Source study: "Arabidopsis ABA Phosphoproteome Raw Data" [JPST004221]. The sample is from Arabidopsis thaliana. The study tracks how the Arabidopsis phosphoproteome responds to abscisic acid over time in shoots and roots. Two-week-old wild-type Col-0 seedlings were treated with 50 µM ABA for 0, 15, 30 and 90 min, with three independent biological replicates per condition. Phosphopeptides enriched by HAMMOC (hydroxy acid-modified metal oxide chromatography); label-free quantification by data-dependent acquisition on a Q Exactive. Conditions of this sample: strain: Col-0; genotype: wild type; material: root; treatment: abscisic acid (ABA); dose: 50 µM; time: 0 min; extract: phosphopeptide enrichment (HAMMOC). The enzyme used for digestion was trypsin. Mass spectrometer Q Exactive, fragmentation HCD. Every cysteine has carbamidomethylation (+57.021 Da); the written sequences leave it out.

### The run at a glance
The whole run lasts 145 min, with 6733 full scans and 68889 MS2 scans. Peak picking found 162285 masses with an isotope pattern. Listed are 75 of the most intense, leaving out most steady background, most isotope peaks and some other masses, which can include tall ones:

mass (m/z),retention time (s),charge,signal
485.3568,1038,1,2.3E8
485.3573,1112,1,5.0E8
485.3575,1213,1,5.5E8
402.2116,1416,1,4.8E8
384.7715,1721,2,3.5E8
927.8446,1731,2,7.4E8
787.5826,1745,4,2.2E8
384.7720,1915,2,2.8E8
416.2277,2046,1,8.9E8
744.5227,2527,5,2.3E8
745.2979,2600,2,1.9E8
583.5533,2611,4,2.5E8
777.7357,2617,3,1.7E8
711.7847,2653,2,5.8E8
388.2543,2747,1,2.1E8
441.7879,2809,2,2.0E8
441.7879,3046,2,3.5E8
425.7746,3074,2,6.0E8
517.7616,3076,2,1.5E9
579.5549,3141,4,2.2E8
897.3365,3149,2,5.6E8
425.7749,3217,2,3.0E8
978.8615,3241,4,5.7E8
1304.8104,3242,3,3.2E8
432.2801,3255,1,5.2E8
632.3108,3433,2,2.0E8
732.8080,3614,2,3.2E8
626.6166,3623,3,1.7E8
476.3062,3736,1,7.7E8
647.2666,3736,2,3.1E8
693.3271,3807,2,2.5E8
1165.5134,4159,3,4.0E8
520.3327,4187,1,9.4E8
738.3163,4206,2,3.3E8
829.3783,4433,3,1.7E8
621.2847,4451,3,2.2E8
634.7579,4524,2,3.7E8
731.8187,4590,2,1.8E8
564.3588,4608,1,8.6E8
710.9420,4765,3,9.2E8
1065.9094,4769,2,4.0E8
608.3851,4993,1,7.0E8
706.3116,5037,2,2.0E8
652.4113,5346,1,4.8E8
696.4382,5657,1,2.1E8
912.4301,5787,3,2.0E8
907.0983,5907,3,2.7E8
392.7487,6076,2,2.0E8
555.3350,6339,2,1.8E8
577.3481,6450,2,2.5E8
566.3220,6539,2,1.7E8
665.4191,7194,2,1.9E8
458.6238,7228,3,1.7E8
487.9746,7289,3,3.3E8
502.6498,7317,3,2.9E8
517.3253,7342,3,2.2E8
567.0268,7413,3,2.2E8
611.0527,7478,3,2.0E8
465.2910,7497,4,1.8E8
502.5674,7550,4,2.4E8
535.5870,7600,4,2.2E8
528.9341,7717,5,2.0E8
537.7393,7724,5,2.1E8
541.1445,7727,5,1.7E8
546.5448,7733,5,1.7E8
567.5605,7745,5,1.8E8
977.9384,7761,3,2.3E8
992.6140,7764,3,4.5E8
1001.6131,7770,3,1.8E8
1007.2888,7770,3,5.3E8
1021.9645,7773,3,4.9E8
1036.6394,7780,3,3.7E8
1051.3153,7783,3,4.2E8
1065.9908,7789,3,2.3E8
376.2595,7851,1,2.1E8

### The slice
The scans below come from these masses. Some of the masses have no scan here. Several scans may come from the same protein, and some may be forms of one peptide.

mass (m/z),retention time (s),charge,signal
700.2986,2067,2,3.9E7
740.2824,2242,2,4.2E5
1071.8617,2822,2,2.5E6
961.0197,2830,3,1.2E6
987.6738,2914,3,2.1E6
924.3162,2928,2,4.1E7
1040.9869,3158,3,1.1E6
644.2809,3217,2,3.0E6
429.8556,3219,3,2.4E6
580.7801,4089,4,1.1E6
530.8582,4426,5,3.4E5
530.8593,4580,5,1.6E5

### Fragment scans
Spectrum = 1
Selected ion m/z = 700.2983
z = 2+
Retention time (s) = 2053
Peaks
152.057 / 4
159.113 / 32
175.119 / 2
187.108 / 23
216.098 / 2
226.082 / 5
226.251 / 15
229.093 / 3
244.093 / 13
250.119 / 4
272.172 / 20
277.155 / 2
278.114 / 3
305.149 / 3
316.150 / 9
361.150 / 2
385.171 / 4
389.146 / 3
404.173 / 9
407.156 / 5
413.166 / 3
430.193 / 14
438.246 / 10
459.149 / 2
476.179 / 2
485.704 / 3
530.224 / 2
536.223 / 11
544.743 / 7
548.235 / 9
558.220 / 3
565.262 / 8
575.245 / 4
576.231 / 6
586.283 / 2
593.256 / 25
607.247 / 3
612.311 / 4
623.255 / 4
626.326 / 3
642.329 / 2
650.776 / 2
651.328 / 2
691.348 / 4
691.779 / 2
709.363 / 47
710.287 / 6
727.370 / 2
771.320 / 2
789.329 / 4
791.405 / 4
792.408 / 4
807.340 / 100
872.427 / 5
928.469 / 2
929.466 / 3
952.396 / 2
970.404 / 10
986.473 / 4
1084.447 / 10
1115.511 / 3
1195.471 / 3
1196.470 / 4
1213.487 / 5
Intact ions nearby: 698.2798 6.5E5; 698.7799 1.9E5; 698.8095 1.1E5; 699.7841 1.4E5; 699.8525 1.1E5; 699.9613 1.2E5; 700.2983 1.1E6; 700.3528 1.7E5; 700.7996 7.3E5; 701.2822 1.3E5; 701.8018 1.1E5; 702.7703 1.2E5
Peak annotations:
- 175.119: y1 +R
- 272.172: y2 +P
- 536.223: y4 +PS(ph)
- 623.255: y5 +S
- 710.287: y6 +S
- 807.340: y7 +P
- 404.173: y7²⁺
- 970.404: y8 +Y
- 485.704: y8²⁺
- 1084.447: y9 +N
- 1213.487: y10 +E
- 607.247: y10²⁺
- 187.108: b2 +SV
- 316.150: b3 +E
- 430.193: b4 +N
- 593.256: b5 +Y
- 438.246: y4-H3PO4
- 612.311: y6-H3PO4
- 709.363: y7-H3PO4
- 789.329: y7-H2O
- 872.427: y8-H3PO4
- 952.396: y8-H2O
- 986.473: y9-H3PO4
- 1115.511: y10-H3PO4
- 1195.471: y10-H2O
- 1196.470: y10-NH3
- 413.166: b4-NH3
- 575.245: b5-H2O
- 576.231: b5-NH3
- 159.113: a2
- 565.262: a5
- 691.779: p-NH3²⁺
- 216.098: EN-CO internal
- 226.082: EN-H2O internal
- 244.093: EN internal
- 250.119: NY-CO internal
- 278.114: NY internal
- 389.146: ENY-H2O internal
- 407.156: ENY internal
Top candidate: SVENYPSSPS(ph)PR
Probability correct: 99%

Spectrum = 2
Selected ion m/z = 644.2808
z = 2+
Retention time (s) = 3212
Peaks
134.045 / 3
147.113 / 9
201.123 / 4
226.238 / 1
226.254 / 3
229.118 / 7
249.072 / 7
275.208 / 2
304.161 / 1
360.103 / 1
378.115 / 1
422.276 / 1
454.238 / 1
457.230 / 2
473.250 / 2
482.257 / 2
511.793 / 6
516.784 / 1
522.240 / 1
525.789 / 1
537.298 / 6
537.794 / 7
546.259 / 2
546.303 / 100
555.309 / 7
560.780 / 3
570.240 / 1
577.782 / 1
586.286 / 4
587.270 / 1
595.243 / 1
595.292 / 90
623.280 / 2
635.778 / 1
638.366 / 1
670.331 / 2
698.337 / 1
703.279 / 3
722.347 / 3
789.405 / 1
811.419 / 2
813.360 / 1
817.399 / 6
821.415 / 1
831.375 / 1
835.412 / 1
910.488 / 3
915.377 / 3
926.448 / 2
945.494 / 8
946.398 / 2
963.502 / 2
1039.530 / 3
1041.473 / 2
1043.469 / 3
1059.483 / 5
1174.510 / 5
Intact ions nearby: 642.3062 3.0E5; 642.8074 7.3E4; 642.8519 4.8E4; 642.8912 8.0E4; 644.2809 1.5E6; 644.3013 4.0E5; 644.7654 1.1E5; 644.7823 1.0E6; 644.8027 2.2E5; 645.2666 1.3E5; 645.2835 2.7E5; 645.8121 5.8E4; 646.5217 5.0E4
Peak annotations:
- 147.113: y1 +K
- 275.208: y2 +K
- 422.276: y3 +F
- 560.780: y8²⁺
- 638.366: y5-H3PO4
- 511.793: y8-H3PO4²⁺
- 454.238: b4-H3PO4
- 915.377: b7-H3PO4
- 1043.469: b8-H3PO4
- 522.240: b8-H3PO4²⁺
- 595.292: p-H3PO4²⁺
- 635.778: p-NH3²⁺
Top candidate: S(ph)LRDFS(ph)FKK
Probability correct: 99%

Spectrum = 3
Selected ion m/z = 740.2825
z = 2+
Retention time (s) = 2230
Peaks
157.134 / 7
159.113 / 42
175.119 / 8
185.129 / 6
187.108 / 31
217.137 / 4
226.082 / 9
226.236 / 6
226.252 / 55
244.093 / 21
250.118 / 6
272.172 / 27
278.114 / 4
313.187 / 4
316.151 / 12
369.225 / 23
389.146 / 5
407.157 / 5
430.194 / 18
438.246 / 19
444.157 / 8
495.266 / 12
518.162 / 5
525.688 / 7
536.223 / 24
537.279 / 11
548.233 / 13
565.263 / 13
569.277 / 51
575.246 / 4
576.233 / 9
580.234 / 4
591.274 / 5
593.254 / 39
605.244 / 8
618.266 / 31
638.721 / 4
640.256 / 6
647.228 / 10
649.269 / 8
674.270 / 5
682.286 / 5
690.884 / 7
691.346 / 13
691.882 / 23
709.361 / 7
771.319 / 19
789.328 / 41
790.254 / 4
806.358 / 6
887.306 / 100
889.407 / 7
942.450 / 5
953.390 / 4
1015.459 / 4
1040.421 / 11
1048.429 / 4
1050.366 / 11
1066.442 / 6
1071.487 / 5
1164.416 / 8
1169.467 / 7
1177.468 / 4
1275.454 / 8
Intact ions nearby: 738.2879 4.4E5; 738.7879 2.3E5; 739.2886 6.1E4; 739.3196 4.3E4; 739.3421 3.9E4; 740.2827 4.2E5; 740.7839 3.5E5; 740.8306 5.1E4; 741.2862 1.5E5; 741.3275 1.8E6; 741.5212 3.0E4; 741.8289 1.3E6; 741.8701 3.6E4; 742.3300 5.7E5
Compared with scan 1, this peptide measures about 79.97 Da heavier. Shared peaks include that scan's b2, b3, b4, b5, y1, y2 and y4. Shifted by that mass, divided by the ion's charge: scan 1's y6 to 790.254, y7 to 887.306, y7²⁺ to 444.157, y8 to 1050.366, y8²⁺ to 525.688.
Peak annotations:
- 175.119: y1 +R
- 272.172: y2 +P
- 536.223: y4 +PS(ph)
- 790.254: y6 +SS(ph)
- 887.306: y7 +P
- 444.157: y7²⁺
- 1050.366: y8 +Y
- 525.688: y8²⁺
- 1164.416: y9 +N
- 647.228: y10²⁺ +E
- 187.108: b2 +SV
- 316.151: b3 +E
- 430.194: b4 +N
- 593.254: b5 +Y
- 438.246: y4-H3PO4
- 605.244: y5-H3PO4
- 789.328: y7-H3PO4
- 1066.442: y9-H3PO4
- 1275.454: y10-H2O
- 638.721: y10-NH3²⁺
- 575.246: b5-H2O
- 576.233: b5-NH3
- 159.113: a2
- 565.263: a5
- 226.082: EN-H2O internal
- 244.093: EN internal
- 250.118: NY-CO internal
- 278.114: NY internal
- 389.146: ENY-H2O internal
- 407.157: ENY internal
Top candidate: SVENYPSS(ph)PS(ph)PR
Probability correct: 98%

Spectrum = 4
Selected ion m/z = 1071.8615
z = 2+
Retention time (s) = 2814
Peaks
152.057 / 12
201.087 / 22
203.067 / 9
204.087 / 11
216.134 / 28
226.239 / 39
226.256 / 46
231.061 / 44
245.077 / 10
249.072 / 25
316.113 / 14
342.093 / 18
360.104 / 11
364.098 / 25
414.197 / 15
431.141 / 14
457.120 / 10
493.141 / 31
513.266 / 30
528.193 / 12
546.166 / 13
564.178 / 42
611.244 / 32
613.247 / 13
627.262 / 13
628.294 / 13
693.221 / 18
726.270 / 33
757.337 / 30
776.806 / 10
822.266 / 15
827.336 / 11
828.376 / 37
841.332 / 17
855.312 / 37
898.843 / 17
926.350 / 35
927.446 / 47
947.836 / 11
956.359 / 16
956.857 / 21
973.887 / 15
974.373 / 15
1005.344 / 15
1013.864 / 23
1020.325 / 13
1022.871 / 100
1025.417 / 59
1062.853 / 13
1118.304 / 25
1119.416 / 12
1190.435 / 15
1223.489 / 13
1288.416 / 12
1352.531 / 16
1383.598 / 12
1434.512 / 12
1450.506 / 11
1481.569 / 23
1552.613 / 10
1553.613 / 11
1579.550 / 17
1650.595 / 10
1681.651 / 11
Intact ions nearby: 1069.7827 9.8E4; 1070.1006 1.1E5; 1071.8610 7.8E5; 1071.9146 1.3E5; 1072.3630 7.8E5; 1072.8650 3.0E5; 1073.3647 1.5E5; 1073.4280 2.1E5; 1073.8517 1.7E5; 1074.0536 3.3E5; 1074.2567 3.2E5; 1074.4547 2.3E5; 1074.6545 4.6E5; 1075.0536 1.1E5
Peak annotations:
- 249.072: y2 +DD
- 364.098: y3 +D
- 493.141: y4 +E
- 564.178: y5 +A
- 693.221: y6 +E
- 822.266: y7 +E
- 1118.304: y9 +S(ph)E
- 1288.416: y11 +AV
- 216.134: b2 +SK
- 611.244: b5 +S(ph)EV
- 726.270: b6 +D
- 855.312: b7 +E
- 926.350: b8 +A
- 1025.417: b9 +V
- 1450.506: b12 +S(ph)EE
- 1579.550: b13 +E
- 1650.595: b14 +A
- 947.836: b16²⁺ +ED
- 1005.344: b17²⁺ +D
- 231.061: y2-H2O
- 546.166: y5-H2O
- 1020.325: y9-H3PO4
- 1190.435: y11-H3PO4
- 1434.512: y13-H3PO4
- 414.197: b4-H3PO4
- 513.266: b5-H3PO4
- 628.294: b6-H3PO4
- 757.337: b7-H3PO4
- 828.376: b8-H3PO4
- 927.446: b9-H3PO4
- 1223.489: b11-H3PO4
- 1352.531: b12-H3PO4
- 1481.569: b13-H3PO4
- 1552.613: b14-H3PO4
- 776.806: b14-H3PO4²⁺
- 1681.651: b15-H3PO4
- 841.332: b15-H3PO4²⁺
- 898.843: b16-H3PO4²⁺
- 956.359: b17-H3PO4²⁺
- 1022.871: p-H3PO4²⁺
- 1062.853: p-H2O²⁺
- 201.087: EA internal
- 245.077: DE internal
- 316.113: DEA internal
- 342.093: EDD-H2O internal
- 360.104: EDD internal
- 431.141: AEDD internal
- 956.857: b17-H3PO4²⁺ isotope
- 1553.613: b14-H3PO4 isotope
Top candidate: SKS(ph)EVDEAVS(ph)EEEAEDDD
Probability correct: 90%
Alternative assignments: S(ph)KSEVDEAVS(ph)EEEAEDDD - 5%
Same sequence; the site is what is uncertain.

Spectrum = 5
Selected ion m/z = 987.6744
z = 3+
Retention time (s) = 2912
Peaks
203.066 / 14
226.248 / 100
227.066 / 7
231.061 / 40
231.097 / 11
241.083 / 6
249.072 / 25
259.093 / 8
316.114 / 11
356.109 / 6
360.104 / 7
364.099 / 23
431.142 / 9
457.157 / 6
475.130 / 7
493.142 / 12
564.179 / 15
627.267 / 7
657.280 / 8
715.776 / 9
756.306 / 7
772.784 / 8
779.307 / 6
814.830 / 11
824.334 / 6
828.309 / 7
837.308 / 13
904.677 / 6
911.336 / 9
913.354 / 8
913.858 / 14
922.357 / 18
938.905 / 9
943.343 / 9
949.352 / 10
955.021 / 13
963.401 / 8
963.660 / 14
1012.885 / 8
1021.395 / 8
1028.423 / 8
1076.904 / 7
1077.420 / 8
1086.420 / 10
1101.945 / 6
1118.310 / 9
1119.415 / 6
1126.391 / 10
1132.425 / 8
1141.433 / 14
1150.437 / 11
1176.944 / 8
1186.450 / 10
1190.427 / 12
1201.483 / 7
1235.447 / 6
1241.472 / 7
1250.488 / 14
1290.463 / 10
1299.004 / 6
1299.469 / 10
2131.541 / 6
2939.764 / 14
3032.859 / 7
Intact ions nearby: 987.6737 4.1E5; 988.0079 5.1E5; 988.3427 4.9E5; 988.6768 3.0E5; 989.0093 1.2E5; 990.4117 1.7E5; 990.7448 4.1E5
Peak annotations:
- 249.072: y2 +DD
- 364.099: y3 +D
- 493.142: y4 +E
- 564.179: y5 +A
- 1118.310: y9
- 259.093: b2 +EE
- 772.784: b13²⁺
- 837.308: b14²⁺ +E
- 922.357: b16²⁺ +AV
- 1299.469: b22²⁺
- 231.061: y2-H2O
- 475.130: y4-H2O
- 1190.427: y11-H3PO4
- 241.083: b2-H2O
- 356.109: b3-H2O
- 828.309: b14-H2O²⁺
- 913.354: b16-H2O²⁺
- 1021.395: b18-H3PO4²⁺
- 1126.391: b19-NH3²⁺
- 1150.437: b20-H3PO4²⁺
- 1290.463: b22-H2O²⁺
- 231.097: a2
- 955.021: p-H3PO4³⁺
- 316.114: DEA internal
- 360.104: EDD internal
- 431.142: AEDD internal
- 913.858: b16-H2O²⁺ isotope
Top candidate: EEDDS(ph)DKSKSEVDEAVS(ph)EEEAEDDD
Probability correct: 35%
Alternative assignments: EEDDSDKS(ph)KSEVDEAVS(ph)EEEAEDDD - 30%; EEDDSDKSKS(ph)EVDEAVS(ph)EEEAEDDD - 25%
Same sequence; the site is what is uncertain.

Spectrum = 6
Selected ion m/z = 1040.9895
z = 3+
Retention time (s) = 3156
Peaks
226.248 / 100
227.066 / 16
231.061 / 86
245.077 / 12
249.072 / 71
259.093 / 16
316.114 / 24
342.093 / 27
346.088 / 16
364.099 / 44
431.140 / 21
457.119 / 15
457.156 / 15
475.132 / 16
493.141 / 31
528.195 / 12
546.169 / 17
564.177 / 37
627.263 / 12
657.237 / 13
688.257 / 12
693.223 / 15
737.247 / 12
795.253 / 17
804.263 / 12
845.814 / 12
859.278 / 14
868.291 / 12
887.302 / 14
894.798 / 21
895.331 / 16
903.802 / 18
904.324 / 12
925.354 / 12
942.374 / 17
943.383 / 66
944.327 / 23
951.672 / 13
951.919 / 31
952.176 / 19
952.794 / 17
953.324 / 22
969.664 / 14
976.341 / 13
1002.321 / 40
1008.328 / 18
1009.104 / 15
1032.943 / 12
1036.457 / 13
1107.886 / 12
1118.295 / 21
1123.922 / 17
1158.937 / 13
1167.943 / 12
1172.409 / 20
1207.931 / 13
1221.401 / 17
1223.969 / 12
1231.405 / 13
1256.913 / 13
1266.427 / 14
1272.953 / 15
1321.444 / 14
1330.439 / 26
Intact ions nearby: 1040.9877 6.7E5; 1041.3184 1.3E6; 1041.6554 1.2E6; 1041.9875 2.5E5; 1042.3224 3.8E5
Against scan 4, the neutral mass is about 978.24 Da heavier. Shared peaks include scan 4's y2, y3, y4, y5, y6 and y9.
Peak annotations:
- 249.072: y2 +DD
- 364.099: y3 +D
- 493.141: y4 +E
- 564.177: y5 +A
- 693.223: y6 +E
- 1118.295: y9 +S(ph)EE
- 259.093: b2 +EE
- 952.794: b15²⁺
- 1002.321: b16²⁺ +V
- 231.061: y2-H2O
- 346.088: y3-H2O
- 475.132: y4-H2O
- 546.169: y5-H2O
- 804.263: y7-H2O
- 868.291: b14-H3PO4²⁺
- 903.802: b15-H3PO4²⁺
- 953.324: b16-H3PO4²⁺
- 1330.439: b22-H3PO4²⁺
- 1008.328: p-H3PO4³⁺
- 227.066: ED-H2O internal
- 245.077: ED internal
- 316.114: DEA internal
- 431.140: AEDD internal
Top candidate: EEDDS(ph)DKS(ph)KS(ph)EVDEAVS(ph)EEEAEDDD
Probability correct: 85%

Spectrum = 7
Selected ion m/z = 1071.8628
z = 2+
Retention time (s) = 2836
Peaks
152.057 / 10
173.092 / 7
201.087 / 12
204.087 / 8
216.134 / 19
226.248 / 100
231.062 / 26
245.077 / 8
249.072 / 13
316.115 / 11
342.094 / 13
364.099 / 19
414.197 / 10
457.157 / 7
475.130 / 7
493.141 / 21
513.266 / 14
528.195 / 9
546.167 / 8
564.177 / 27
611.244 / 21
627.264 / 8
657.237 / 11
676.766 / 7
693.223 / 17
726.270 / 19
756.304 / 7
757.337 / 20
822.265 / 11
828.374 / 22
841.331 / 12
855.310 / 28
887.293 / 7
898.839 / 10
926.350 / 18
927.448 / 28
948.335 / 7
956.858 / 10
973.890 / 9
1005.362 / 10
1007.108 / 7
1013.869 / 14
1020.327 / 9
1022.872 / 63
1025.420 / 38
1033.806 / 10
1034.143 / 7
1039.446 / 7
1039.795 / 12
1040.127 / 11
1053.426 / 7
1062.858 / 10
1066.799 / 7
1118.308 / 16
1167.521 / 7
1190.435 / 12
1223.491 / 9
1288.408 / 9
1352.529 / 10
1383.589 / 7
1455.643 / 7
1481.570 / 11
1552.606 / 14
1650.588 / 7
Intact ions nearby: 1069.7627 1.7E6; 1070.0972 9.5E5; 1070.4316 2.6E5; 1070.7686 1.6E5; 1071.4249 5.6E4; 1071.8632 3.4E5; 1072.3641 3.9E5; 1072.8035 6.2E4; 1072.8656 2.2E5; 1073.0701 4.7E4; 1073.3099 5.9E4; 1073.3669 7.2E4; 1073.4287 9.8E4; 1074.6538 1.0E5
Same precursor as scan 4 and at about the same time. Recurring here: that scan's y2, y3, y4, y5, y6, y7, y9 and y11.
Peak annotations:
- 249.072: y2 +DD
- 364.099: y3 +D
- 493.141: y4 +E
- 564.177: y5 +A
- 693.223: y6 +E
- 822.265: y7 +E
- 1118.308: y9 +S(ph)E
- 1288.408: y11 +AV
- 216.134: b2 +SK
- 611.244: b5 +S(ph)EV
- 726.270: b6 +D
- 855.310: b7 +E
- 926.350: b8 +A
- 1025.420: b9 +V
- 1650.588: b14
- 231.062: y2-H2O
- 475.130: y4-H2O
- 546.167: y5-H2O
- 1020.327: y9-H3PO4
- 1190.435: y11-H3PO4
- 414.197: b4-H3PO4
- 513.266: b5-H3PO4
- 757.337: b7-H3PO4
- 828.374: b8-H3PO4
- 927.448: b9-H3PO4
- 1223.491: b11-H3PO4
- 1352.529: b12-H3PO4
- 676.766: b12-H3PO4²⁺
- 1481.570: b13-H3PO4
- 1552.606: b14-H3PO4
- 841.331: b15-H3PO4²⁺
- 898.839: b16-H3PO4²⁺
- 1022.872: p-H3PO4²⁺
- 1062.858: p-H2O²⁺
- 173.092: EA-CO internal
- 201.087: EA internal
- 245.077: DE internal
- 316.115: DEA internal
Top candidate: SKS(ph)EVDEAVS(ph)EEEAEDDD
Probability correct: 95%
Alternative assignments: S(ph)KSEVDEAVS(ph)EEEAEDDD - 5%
Same sequence; the site is what is uncertain.

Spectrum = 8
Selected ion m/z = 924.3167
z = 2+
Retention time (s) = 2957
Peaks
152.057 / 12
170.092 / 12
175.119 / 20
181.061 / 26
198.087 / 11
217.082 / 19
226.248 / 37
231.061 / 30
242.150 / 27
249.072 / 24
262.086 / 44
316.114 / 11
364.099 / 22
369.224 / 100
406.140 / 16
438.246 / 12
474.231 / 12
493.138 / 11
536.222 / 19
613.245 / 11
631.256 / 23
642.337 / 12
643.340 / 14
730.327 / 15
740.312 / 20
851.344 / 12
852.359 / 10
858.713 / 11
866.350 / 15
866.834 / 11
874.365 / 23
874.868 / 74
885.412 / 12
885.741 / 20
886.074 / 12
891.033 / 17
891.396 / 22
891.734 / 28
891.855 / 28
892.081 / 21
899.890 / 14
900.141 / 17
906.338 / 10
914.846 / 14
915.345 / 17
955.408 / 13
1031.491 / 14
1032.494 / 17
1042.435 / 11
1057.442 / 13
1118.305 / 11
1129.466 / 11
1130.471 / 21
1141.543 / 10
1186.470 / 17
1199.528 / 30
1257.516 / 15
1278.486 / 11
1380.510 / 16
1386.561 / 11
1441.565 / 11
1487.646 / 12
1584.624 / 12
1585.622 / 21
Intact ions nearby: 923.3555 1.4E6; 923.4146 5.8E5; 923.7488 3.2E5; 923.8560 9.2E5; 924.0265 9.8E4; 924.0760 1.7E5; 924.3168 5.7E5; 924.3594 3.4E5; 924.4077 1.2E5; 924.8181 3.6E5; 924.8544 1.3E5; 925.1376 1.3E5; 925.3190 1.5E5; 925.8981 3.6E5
Compared with scan 4, this peptide measures about 295.09 Da lighter. Shared peaks include scan 4's y2, y3, y4 and y9. Shifted by that mass: scan 4's b8 to 631.256 (b6 here), b9 to 730.327 (b7 here).
Peak annotations:
- 249.072: y2 +DD
- 364.099: y3 +D
- 493.138: y4 +E
- 1118.305: y9
- 217.082: b2 +SE
- 631.256: b6
- 730.327: b7 +V
- 231.061: y2-H2O
- 613.245: b6-H2O
- 1057.442: b10-H3PO4
- 1186.470: b11-H3PO4
- 1257.516: b12-H3PO4
- 1386.561: b13-H3PO4
Top candidate: SEVDEAVS(ph)EEEAEDDD
Probability correct: 99%

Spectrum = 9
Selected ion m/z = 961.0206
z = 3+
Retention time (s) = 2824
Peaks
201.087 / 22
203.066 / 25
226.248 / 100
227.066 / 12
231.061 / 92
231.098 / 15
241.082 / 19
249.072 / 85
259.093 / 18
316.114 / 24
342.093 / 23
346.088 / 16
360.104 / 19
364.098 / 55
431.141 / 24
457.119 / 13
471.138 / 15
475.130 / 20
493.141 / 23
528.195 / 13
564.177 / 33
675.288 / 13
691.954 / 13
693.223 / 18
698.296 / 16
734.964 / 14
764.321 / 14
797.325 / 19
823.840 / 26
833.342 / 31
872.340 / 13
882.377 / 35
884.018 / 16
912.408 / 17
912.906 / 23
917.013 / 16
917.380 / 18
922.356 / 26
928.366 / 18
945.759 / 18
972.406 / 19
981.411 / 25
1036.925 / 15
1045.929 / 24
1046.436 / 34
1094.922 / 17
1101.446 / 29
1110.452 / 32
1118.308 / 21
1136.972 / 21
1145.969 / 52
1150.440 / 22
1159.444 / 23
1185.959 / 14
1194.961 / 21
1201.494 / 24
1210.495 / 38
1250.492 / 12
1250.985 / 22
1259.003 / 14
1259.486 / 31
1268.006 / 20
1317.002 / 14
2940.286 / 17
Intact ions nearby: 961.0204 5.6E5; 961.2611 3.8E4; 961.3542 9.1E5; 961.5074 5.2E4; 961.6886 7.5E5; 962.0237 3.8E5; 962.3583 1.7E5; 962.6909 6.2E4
Compared with scan 6, the neutral mass is about 239.91 Da lighter. Shared peaks include that scan's b2, y2, y3, y4, y5, y6 and y9. Shifted by that mass, divided by the ion's charge: that scan's b16²⁺ to 882.377.
Peak annotations:
- 249.072: y2 +DD
- 364.098: y3 +D
- 493.141: y4 +E
- 564.177: y5 +A
- 693.223: y6 +E
- 1118.308: y9 +S(ph)EE
- 259.093: b2 +EE
- 1250.492: b11
- 675.288: b12²⁺ +V
- 797.325: b14²⁺ +DE
- 882.377: b16²⁺ +AV
- 1094.922: b19²⁺ +S(ph)EE
- 1159.444: b20²⁺ +E
- 1194.961: b21²⁺ +A
- 1259.486: b22²⁺ +E
- 1317.002: b23²⁺ +D
- 231.061: y2-H2O
- 346.088: y3-H2O
- 475.130: y4-H2O
- 241.082: b2-H2O
- 471.138: b4-H2O
- 823.840: b15-H2O²⁺
- 981.411: b18-H3PO4²⁺
- 1045.929: b19-H3PO4²⁺
- 1110.452: b20-H3PO4²⁺
- 1150.440: b20-H2O²⁺
- 1145.969: b21-H3PO4²⁺
- 1185.959: b21-H2O²⁺
- 1210.495: b22-H3PO4²⁺
- 1250.985: b22-NH3²⁺
- 1268.006: b23-H3PO4²⁺
- 231.098: a2
- 928.366: p-H3PO4³⁺
- 201.087: EA internal
- 203.066: DS internal
- 316.114: DEA internal
- 342.093: EDD-H2O internal
- 360.104: EDD internal
- 431.141: AEDD internal
- 1046.436: b19-H3PO4²⁺ isotope
Top candidate: EEDDSDKSKSEVDEAVS(ph)EEEAEDDD
Probability correct: 90%

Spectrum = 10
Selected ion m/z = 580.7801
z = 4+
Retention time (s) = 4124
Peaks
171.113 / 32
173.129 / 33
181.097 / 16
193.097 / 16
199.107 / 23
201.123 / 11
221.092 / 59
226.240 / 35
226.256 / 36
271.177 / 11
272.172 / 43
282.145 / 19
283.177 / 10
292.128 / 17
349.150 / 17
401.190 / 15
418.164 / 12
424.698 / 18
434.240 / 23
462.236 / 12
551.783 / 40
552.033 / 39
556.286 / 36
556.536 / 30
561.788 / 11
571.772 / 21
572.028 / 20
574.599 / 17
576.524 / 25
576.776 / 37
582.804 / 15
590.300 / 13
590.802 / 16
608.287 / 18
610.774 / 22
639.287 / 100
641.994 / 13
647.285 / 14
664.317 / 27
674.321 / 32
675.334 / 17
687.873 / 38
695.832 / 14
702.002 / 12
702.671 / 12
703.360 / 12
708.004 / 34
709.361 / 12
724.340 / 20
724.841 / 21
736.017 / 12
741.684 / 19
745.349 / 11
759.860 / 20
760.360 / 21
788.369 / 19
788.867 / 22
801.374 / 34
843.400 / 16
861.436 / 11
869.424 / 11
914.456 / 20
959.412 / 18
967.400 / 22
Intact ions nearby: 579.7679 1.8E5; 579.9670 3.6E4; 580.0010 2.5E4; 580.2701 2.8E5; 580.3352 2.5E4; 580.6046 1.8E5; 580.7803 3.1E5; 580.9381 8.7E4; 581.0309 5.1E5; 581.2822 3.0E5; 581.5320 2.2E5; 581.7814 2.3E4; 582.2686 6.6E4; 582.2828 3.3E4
Peak annotations:
- 664.317: y5
- 801.374: y6 +H
- 401.190: y6²⁺
- 914.456: y7 +L
- 582.804: y9²⁺ +HL
- 687.873: y11²⁺ +PI
- 843.400: y14²⁺ +GSS(ph)
- 608.287: y15³⁺ +H
- 674.321: y17³⁺ +PT
- 708.004: y18³⁺ +T
- 741.684: y19³⁺ +T
- 199.107: b2 +PT
- 647.285: b12²⁺
- 760.360: b14²⁺ +LL
- 181.097: b2-H2O
- 282.145: b3-H2O
- 424.698: b9-H3PO4²⁺
- 171.113: a2
- 556.286: p-H3PO4⁴⁺
- 576.524: p-NH3⁴⁺
- 556.536: p-H3PO4⁴⁺ isotope
- 576.776: p-NH3⁴⁺ isotope
Top candidate: PTTPTHGSS(ph)PIHLLHNFNNR
Probability correct: 60%
Alternative assignments: PTTPTHGS(ph)SPIHLLHNFNNR - 20%; PTT(ph)PTHGSSPIHLLHNFNNR - 15%
Same sequence; the site is what is uncertain.

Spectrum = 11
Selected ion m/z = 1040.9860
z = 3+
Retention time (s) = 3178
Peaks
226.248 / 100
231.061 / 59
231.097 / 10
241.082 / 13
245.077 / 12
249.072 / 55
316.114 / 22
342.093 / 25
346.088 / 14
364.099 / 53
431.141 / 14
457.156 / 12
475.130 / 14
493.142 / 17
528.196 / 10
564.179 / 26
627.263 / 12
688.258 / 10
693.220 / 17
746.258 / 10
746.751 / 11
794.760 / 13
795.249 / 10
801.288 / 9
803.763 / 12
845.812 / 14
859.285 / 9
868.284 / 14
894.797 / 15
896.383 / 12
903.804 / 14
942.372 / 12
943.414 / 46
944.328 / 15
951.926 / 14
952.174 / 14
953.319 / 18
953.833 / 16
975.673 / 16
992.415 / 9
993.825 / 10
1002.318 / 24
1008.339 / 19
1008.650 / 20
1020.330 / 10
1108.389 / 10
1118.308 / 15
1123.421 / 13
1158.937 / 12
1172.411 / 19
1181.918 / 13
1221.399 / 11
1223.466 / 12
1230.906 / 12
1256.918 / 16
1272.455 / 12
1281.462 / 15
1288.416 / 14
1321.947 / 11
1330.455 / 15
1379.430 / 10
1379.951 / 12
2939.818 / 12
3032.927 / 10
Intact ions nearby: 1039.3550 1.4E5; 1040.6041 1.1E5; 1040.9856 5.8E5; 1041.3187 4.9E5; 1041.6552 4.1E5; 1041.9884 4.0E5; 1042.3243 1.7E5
Same precursor as scan 6 and at about the same time. Shared peaks include scan 6's b16²⁺, y2, y3, y4, y5, y6 and y9.
Peak annotations:
- 249.072: y2 +DD
- 364.099: y3 +D
- 493.142: y4 +E
- 564.179: y5 +A
- 693.220: y6 +E
- 1118.308: y9 +S(ph)EE
- 1288.416: y11 +AV
- 1002.318: b16²⁺
- 1379.430: b22²⁺
- 231.061: y2-H2O
- 346.088: y3-H2O
- 475.130: y4-H2O
- 1020.330: y9-H3PO4
- 241.082: b2-H2O
- 801.288: b7-H3PO4
- 746.258: b12-H3PO4²⁺
- 803.763: b13-H3PO4²⁺
- 868.284: b14-H3PO4²⁺
- 903.804: b15-H3PO4²⁺
- 231.097: a2
- 245.077: ED internal
- 316.114: DEA internal
- 431.141: AEDD internal
Top candidate: EEDDS(ph)DKS(ph)KS(ph)EVDEAVS(ph)EEEAEDDD
Probability correct: 85%

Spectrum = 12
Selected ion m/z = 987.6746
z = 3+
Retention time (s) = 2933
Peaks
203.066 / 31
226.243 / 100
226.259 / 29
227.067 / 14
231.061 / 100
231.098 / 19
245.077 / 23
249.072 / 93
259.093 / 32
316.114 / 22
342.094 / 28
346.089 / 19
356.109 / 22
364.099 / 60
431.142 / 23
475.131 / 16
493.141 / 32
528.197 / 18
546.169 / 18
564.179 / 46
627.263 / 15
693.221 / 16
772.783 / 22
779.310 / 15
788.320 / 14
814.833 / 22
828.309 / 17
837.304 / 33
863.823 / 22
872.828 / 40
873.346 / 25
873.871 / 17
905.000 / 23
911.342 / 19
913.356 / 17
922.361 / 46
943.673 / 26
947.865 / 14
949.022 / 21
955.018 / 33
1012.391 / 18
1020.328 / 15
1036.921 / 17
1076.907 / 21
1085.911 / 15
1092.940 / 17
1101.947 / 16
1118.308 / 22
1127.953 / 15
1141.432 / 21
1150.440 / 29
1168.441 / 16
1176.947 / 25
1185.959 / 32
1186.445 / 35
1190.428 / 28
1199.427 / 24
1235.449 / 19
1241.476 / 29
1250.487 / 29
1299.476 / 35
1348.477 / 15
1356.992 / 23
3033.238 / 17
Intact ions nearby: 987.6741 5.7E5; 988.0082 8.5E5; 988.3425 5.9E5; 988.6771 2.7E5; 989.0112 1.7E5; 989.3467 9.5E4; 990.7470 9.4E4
Peak annotations:
- 249.072: y2 +DD
- 364.099: y3 +D
- 493.141: y4 +E
- 564.179: y5 +A
- 693.221: y6 +E
- 1118.308: y9 +S(ph)EE
- 259.093: b2 +EE
- 772.783: b13²⁺
- 837.304: b14²⁺ +E
- 872.828: b15²⁺ +A
- 922.361: b16²⁺ +V
- 1199.427: b20²⁺
- 1299.476: b22²⁺ +AE
- 231.061: y2-H2O
- 346.089: y3-H2O
- 475.131: y4-H2O
- 546.169: y5-H2O
- 1020.328: y9-H3PO4
- 1190.428: y11-H3PO4
- 356.109: b3-H2O
- 788.320: b14-H3PO4²⁺
- 828.309: b14-H2O²⁺
- 863.823: b15-H2O²⁺
- 913.356: b16-H2O²⁺
- 1085.911: b19-H3PO4²⁺
- 1150.440: b20-H3PO4²⁺
- 1185.959: b21-H3PO4²⁺
- 1250.487: b22-H3PO4²⁺
- 1348.477: b23-NH3²⁺
- 231.098: a2
- 955.018: p-H3PO4³⁺
- 227.067: ED-H2O internal
- 245.077: ED internal
- 316.114: DEA internal
- 431.142: AEDD internal
Top candidate: EEDDS(ph)DKSKSEVDEAVS(ph)EEEAEDDD
Probability correct: 35%
Alternative assignments: EEDDSDKS(ph)KSEVDEAVS(ph)EEEAEDDD - 30%; EEDDSDKSKS(ph)EVDEAVS(ph)EEEAEDDD - 25%
Same sequence; the site is what is uncertain.

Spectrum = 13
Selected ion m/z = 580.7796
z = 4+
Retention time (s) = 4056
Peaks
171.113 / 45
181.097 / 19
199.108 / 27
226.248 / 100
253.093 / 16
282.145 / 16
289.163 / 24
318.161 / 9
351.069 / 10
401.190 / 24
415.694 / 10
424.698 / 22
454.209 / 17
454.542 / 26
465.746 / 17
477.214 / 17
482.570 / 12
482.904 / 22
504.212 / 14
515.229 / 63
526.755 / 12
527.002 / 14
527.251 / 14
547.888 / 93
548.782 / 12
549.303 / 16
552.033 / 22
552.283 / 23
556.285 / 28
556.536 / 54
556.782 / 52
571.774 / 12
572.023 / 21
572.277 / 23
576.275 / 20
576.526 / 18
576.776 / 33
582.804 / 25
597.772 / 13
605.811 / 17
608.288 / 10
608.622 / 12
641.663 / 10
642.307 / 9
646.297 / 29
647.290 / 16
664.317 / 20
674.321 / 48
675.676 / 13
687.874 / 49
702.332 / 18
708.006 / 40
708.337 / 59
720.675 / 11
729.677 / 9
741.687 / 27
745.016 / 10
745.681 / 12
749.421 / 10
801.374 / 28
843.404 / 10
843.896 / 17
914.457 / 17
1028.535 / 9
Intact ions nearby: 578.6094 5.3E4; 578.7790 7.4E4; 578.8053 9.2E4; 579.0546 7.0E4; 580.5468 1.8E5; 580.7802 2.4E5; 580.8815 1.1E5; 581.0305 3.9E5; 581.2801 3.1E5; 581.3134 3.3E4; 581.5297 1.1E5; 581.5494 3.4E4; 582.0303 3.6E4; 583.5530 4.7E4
Peak annotations:
- 289.163: y2 +NR
- 664.317: y5 +NFN
- 801.374: y6 +H
- 401.190: y6²⁺
- 914.457: y7 +L
- 582.804: y9²⁺ +HL
- 687.874: y11²⁺ +PI
- 843.404: y14²⁺ +GSS(ph)
- 608.288: y15³⁺ +H
- 674.321: y17³⁺ +PT
- 708.006: y18³⁺ +T
- 741.687: y19³⁺ +T
- 199.108: b2 +PT
- 318.161: b6²⁺
- 647.290: b12²⁺
- 181.097: b2-H2O
- 282.145: b3-H2O
- 424.698: b9-H3PO4²⁺
- 171.113: a2
- 556.285: p-H3PO4⁴⁺
- 576.275: p-H2O⁴⁺
- 576.526: p-NH3⁴⁺
- 556.536: p-H3PO4⁴⁺ isotope
- 556.782: p-H3PO4⁴⁺ 2nd isotope
- 576.776: p-NH3⁴⁺ isotope
- 608.622: y15³⁺ isotope
- 708.337: y18³⁺ isotope
Top candidate: PTTPTHGSS(ph)PIHLLHNFNNR
Probability correct: 70%
Alternative assignments: PTTPTHGS(ph)SPIHLLHNFNNR - 20%; PTT(ph)PTHGSSPIHLLHNFNNR - 5%
Same sequence; the site is what is uncertain.

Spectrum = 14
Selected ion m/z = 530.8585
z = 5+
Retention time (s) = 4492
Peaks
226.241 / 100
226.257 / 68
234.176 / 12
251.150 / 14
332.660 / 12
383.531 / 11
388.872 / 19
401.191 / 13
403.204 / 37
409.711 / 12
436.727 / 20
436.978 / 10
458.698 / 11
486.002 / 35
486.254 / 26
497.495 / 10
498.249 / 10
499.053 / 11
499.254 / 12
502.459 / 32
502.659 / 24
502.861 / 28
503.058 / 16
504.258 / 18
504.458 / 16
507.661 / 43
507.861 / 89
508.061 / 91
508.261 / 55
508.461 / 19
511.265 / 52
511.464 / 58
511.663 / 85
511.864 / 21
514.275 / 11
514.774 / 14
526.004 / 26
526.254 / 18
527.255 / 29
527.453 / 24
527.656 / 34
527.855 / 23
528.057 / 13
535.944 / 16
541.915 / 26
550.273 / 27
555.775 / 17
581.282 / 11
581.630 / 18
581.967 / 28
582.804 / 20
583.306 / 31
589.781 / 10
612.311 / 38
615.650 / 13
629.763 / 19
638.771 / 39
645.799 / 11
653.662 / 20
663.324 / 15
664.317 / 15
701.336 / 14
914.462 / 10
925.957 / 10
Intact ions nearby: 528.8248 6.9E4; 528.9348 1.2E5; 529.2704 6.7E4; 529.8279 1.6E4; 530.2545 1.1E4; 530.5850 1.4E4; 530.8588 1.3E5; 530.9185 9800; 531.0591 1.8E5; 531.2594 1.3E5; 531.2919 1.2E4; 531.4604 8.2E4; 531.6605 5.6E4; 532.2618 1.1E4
Peak annotations:
- 403.204: y3 +NNR
- 550.273: y4 +F
- 664.317: y5 +N
- 332.660: y5²⁺
- 401.191: y6²⁺ +H
- 914.462: y7 +L
- 514.275: y8²⁺ +L
- 582.804: y9²⁺ +H
- 388.872: y9³⁺
- 535.944: y14³⁺
- 581.630: y15³⁺ +H
- 638.771: b12²⁺
- 541.915: b15³⁺ +PIH
- 612.311: b6-H3PO4
- 589.781: b12-H3PO4²⁺
- 629.763: b12-H2O²⁺
- 511.265: p-H3PO4⁵⁺
- 527.255: p-H2O⁵⁺
- 527.453: p-NH3⁵⁺
- 663.324: p⁴⁺
- 511.464: p-H3PO4⁵⁺ isotope
- 511.663: p-H3PO4⁵⁺ 2nd isotope
- 511.864: p-H3PO4⁵⁺ 3rd isotope
- 527.656: p-NH3⁵⁺ isotope
- 527.855: p-NH3⁵⁺ 2nd isotope
- 528.057: p-NH3⁵⁺ 3rd isotope
- 581.967: y15³⁺ isotope
Top candidate: S(ph)SRPTTPTHGSSPIHLLHNFNNR
Probability correct: 35%
Alternative assignments: SS(ph)RPTTPTHGSSPIHLLHNFNNR - 25%; SSRPTT(ph)PTHGSSPIHLLHNFNNR - 15%; SSRPT(ph)TPTHGSSPIHLLHNFNNR - 10%
Same sequence; the site is what is uncertain.

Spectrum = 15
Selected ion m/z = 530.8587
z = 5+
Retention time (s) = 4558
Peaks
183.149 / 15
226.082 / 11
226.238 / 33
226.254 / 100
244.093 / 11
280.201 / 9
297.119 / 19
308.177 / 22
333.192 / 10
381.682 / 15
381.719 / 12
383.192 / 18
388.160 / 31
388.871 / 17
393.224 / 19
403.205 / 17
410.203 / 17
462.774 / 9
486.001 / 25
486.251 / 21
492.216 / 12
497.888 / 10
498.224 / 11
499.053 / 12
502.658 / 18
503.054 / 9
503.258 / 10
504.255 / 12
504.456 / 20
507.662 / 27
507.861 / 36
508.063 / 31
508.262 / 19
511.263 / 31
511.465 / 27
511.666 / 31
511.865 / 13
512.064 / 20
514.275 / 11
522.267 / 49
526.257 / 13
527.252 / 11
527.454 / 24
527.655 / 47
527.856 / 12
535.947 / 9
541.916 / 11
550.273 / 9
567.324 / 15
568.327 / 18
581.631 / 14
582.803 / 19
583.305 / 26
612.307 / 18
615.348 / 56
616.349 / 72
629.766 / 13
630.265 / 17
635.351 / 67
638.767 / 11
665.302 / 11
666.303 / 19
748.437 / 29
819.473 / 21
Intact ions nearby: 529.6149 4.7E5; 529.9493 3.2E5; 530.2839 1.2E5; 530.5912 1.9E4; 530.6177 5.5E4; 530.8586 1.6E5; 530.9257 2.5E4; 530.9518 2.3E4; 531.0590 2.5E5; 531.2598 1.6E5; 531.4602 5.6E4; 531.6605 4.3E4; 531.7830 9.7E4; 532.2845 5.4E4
Peak annotations:
- 403.205: y3 +NNR
- 550.273: y4 +F
- 514.275: y8²⁺
- 582.803: y9²⁺ +H
- 388.871: y9³⁺
- 535.947: y14³⁺
- 581.631: y15³⁺ +H
- 638.767: b12²⁺
- 541.916: b15³⁺ +PIH
- 612.307: b6-H3PO4
- 629.766: b12-H2O²⁺
- 511.263: p-H3PO4⁵⁺
- 527.252: p-H2O⁵⁺
- 527.454: p-NH3⁵⁺
- 511.465: p-H3PO4⁵⁺ isotope
- 511.666: p-H3PO4⁵⁺ 2nd isotope
- 511.865: p-H3PO4⁵⁺ 3rd isotope
- 527.655: p-NH3⁵⁺ isotope
- 527.856: p-NH3⁵⁺ 2nd isotope
- 583.305: y9²⁺ isotope
- 630.265: b12-H2O²⁺ isotope
Top candidate: S(ph)SRPTTPTHGSSPIHLLHNFNNR
Probability correct: 20%
Alternative assignments: SS(ph)RPTTPTHGSSPIHLLHNFNNR - 10%; SSRPTT(ph)PTHGSSPIHLLHNFNNR - 10%; SSRPT(ph)TPTHGSSPIHLLHNFNNR - 5%
Same sequence; the site is what is uncertain.

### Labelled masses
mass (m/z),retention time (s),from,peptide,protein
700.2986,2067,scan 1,SVENYPSSPS(ph)PR,MLO2
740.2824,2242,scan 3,SVENYPSS(ph)PS(ph)PR,MLO2
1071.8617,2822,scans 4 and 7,SKS(ph)EVDEAVS(ph)EEEAEDDD (site uncertain),HMGB4
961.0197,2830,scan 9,EEDDSDKSKSEVDEAVS(ph)EEEAEDDD,HMGB4
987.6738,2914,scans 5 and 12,EEDDS(ph)DKSKSEVDEAVS(ph)EEEAEDDD (site uncertain),HMGB4
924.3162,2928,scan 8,SEVDEAVS(ph)EEEAEDDD,HMGB4
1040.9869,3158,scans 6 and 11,EEDDS(ph)DKS(ph)KS(ph)EVDEAVS(ph)EEEAEDDD,HMGB4
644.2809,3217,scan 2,S(ph)LRDFS(ph)FKK,MLO2
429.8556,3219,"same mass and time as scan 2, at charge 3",S(ph)LRDFS(ph)FKK,MLO2
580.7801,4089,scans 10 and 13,PTTPTHGSS(ph)PIHLLHNFNNR (site uncertain),MLO2
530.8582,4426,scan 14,S(ph)SRPTTPTHGSSPIHLLHNFNNR (site uncertain),MLO2
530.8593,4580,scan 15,S(ph)SRPTTPTHGSSPIHLLHNFNNR (only a guess),"MLO2, if the peptide is right"

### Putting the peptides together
- Scans 1, 2, 3, 10, 13 and 14: 4 peptides of MLO-like protein 2 (MLO2, Q9SXB6). These scans cover residues 480-514 and 565-573 of its 573 residues. Scan 15 may belong here too.
- Scans 4, 5, 6, 7, 8, 9, 11 and 12: 3 peptides of High mobility group B protein 4 (HMGB4, Q42344). These scans cover residues 114-138 of its 138 residues.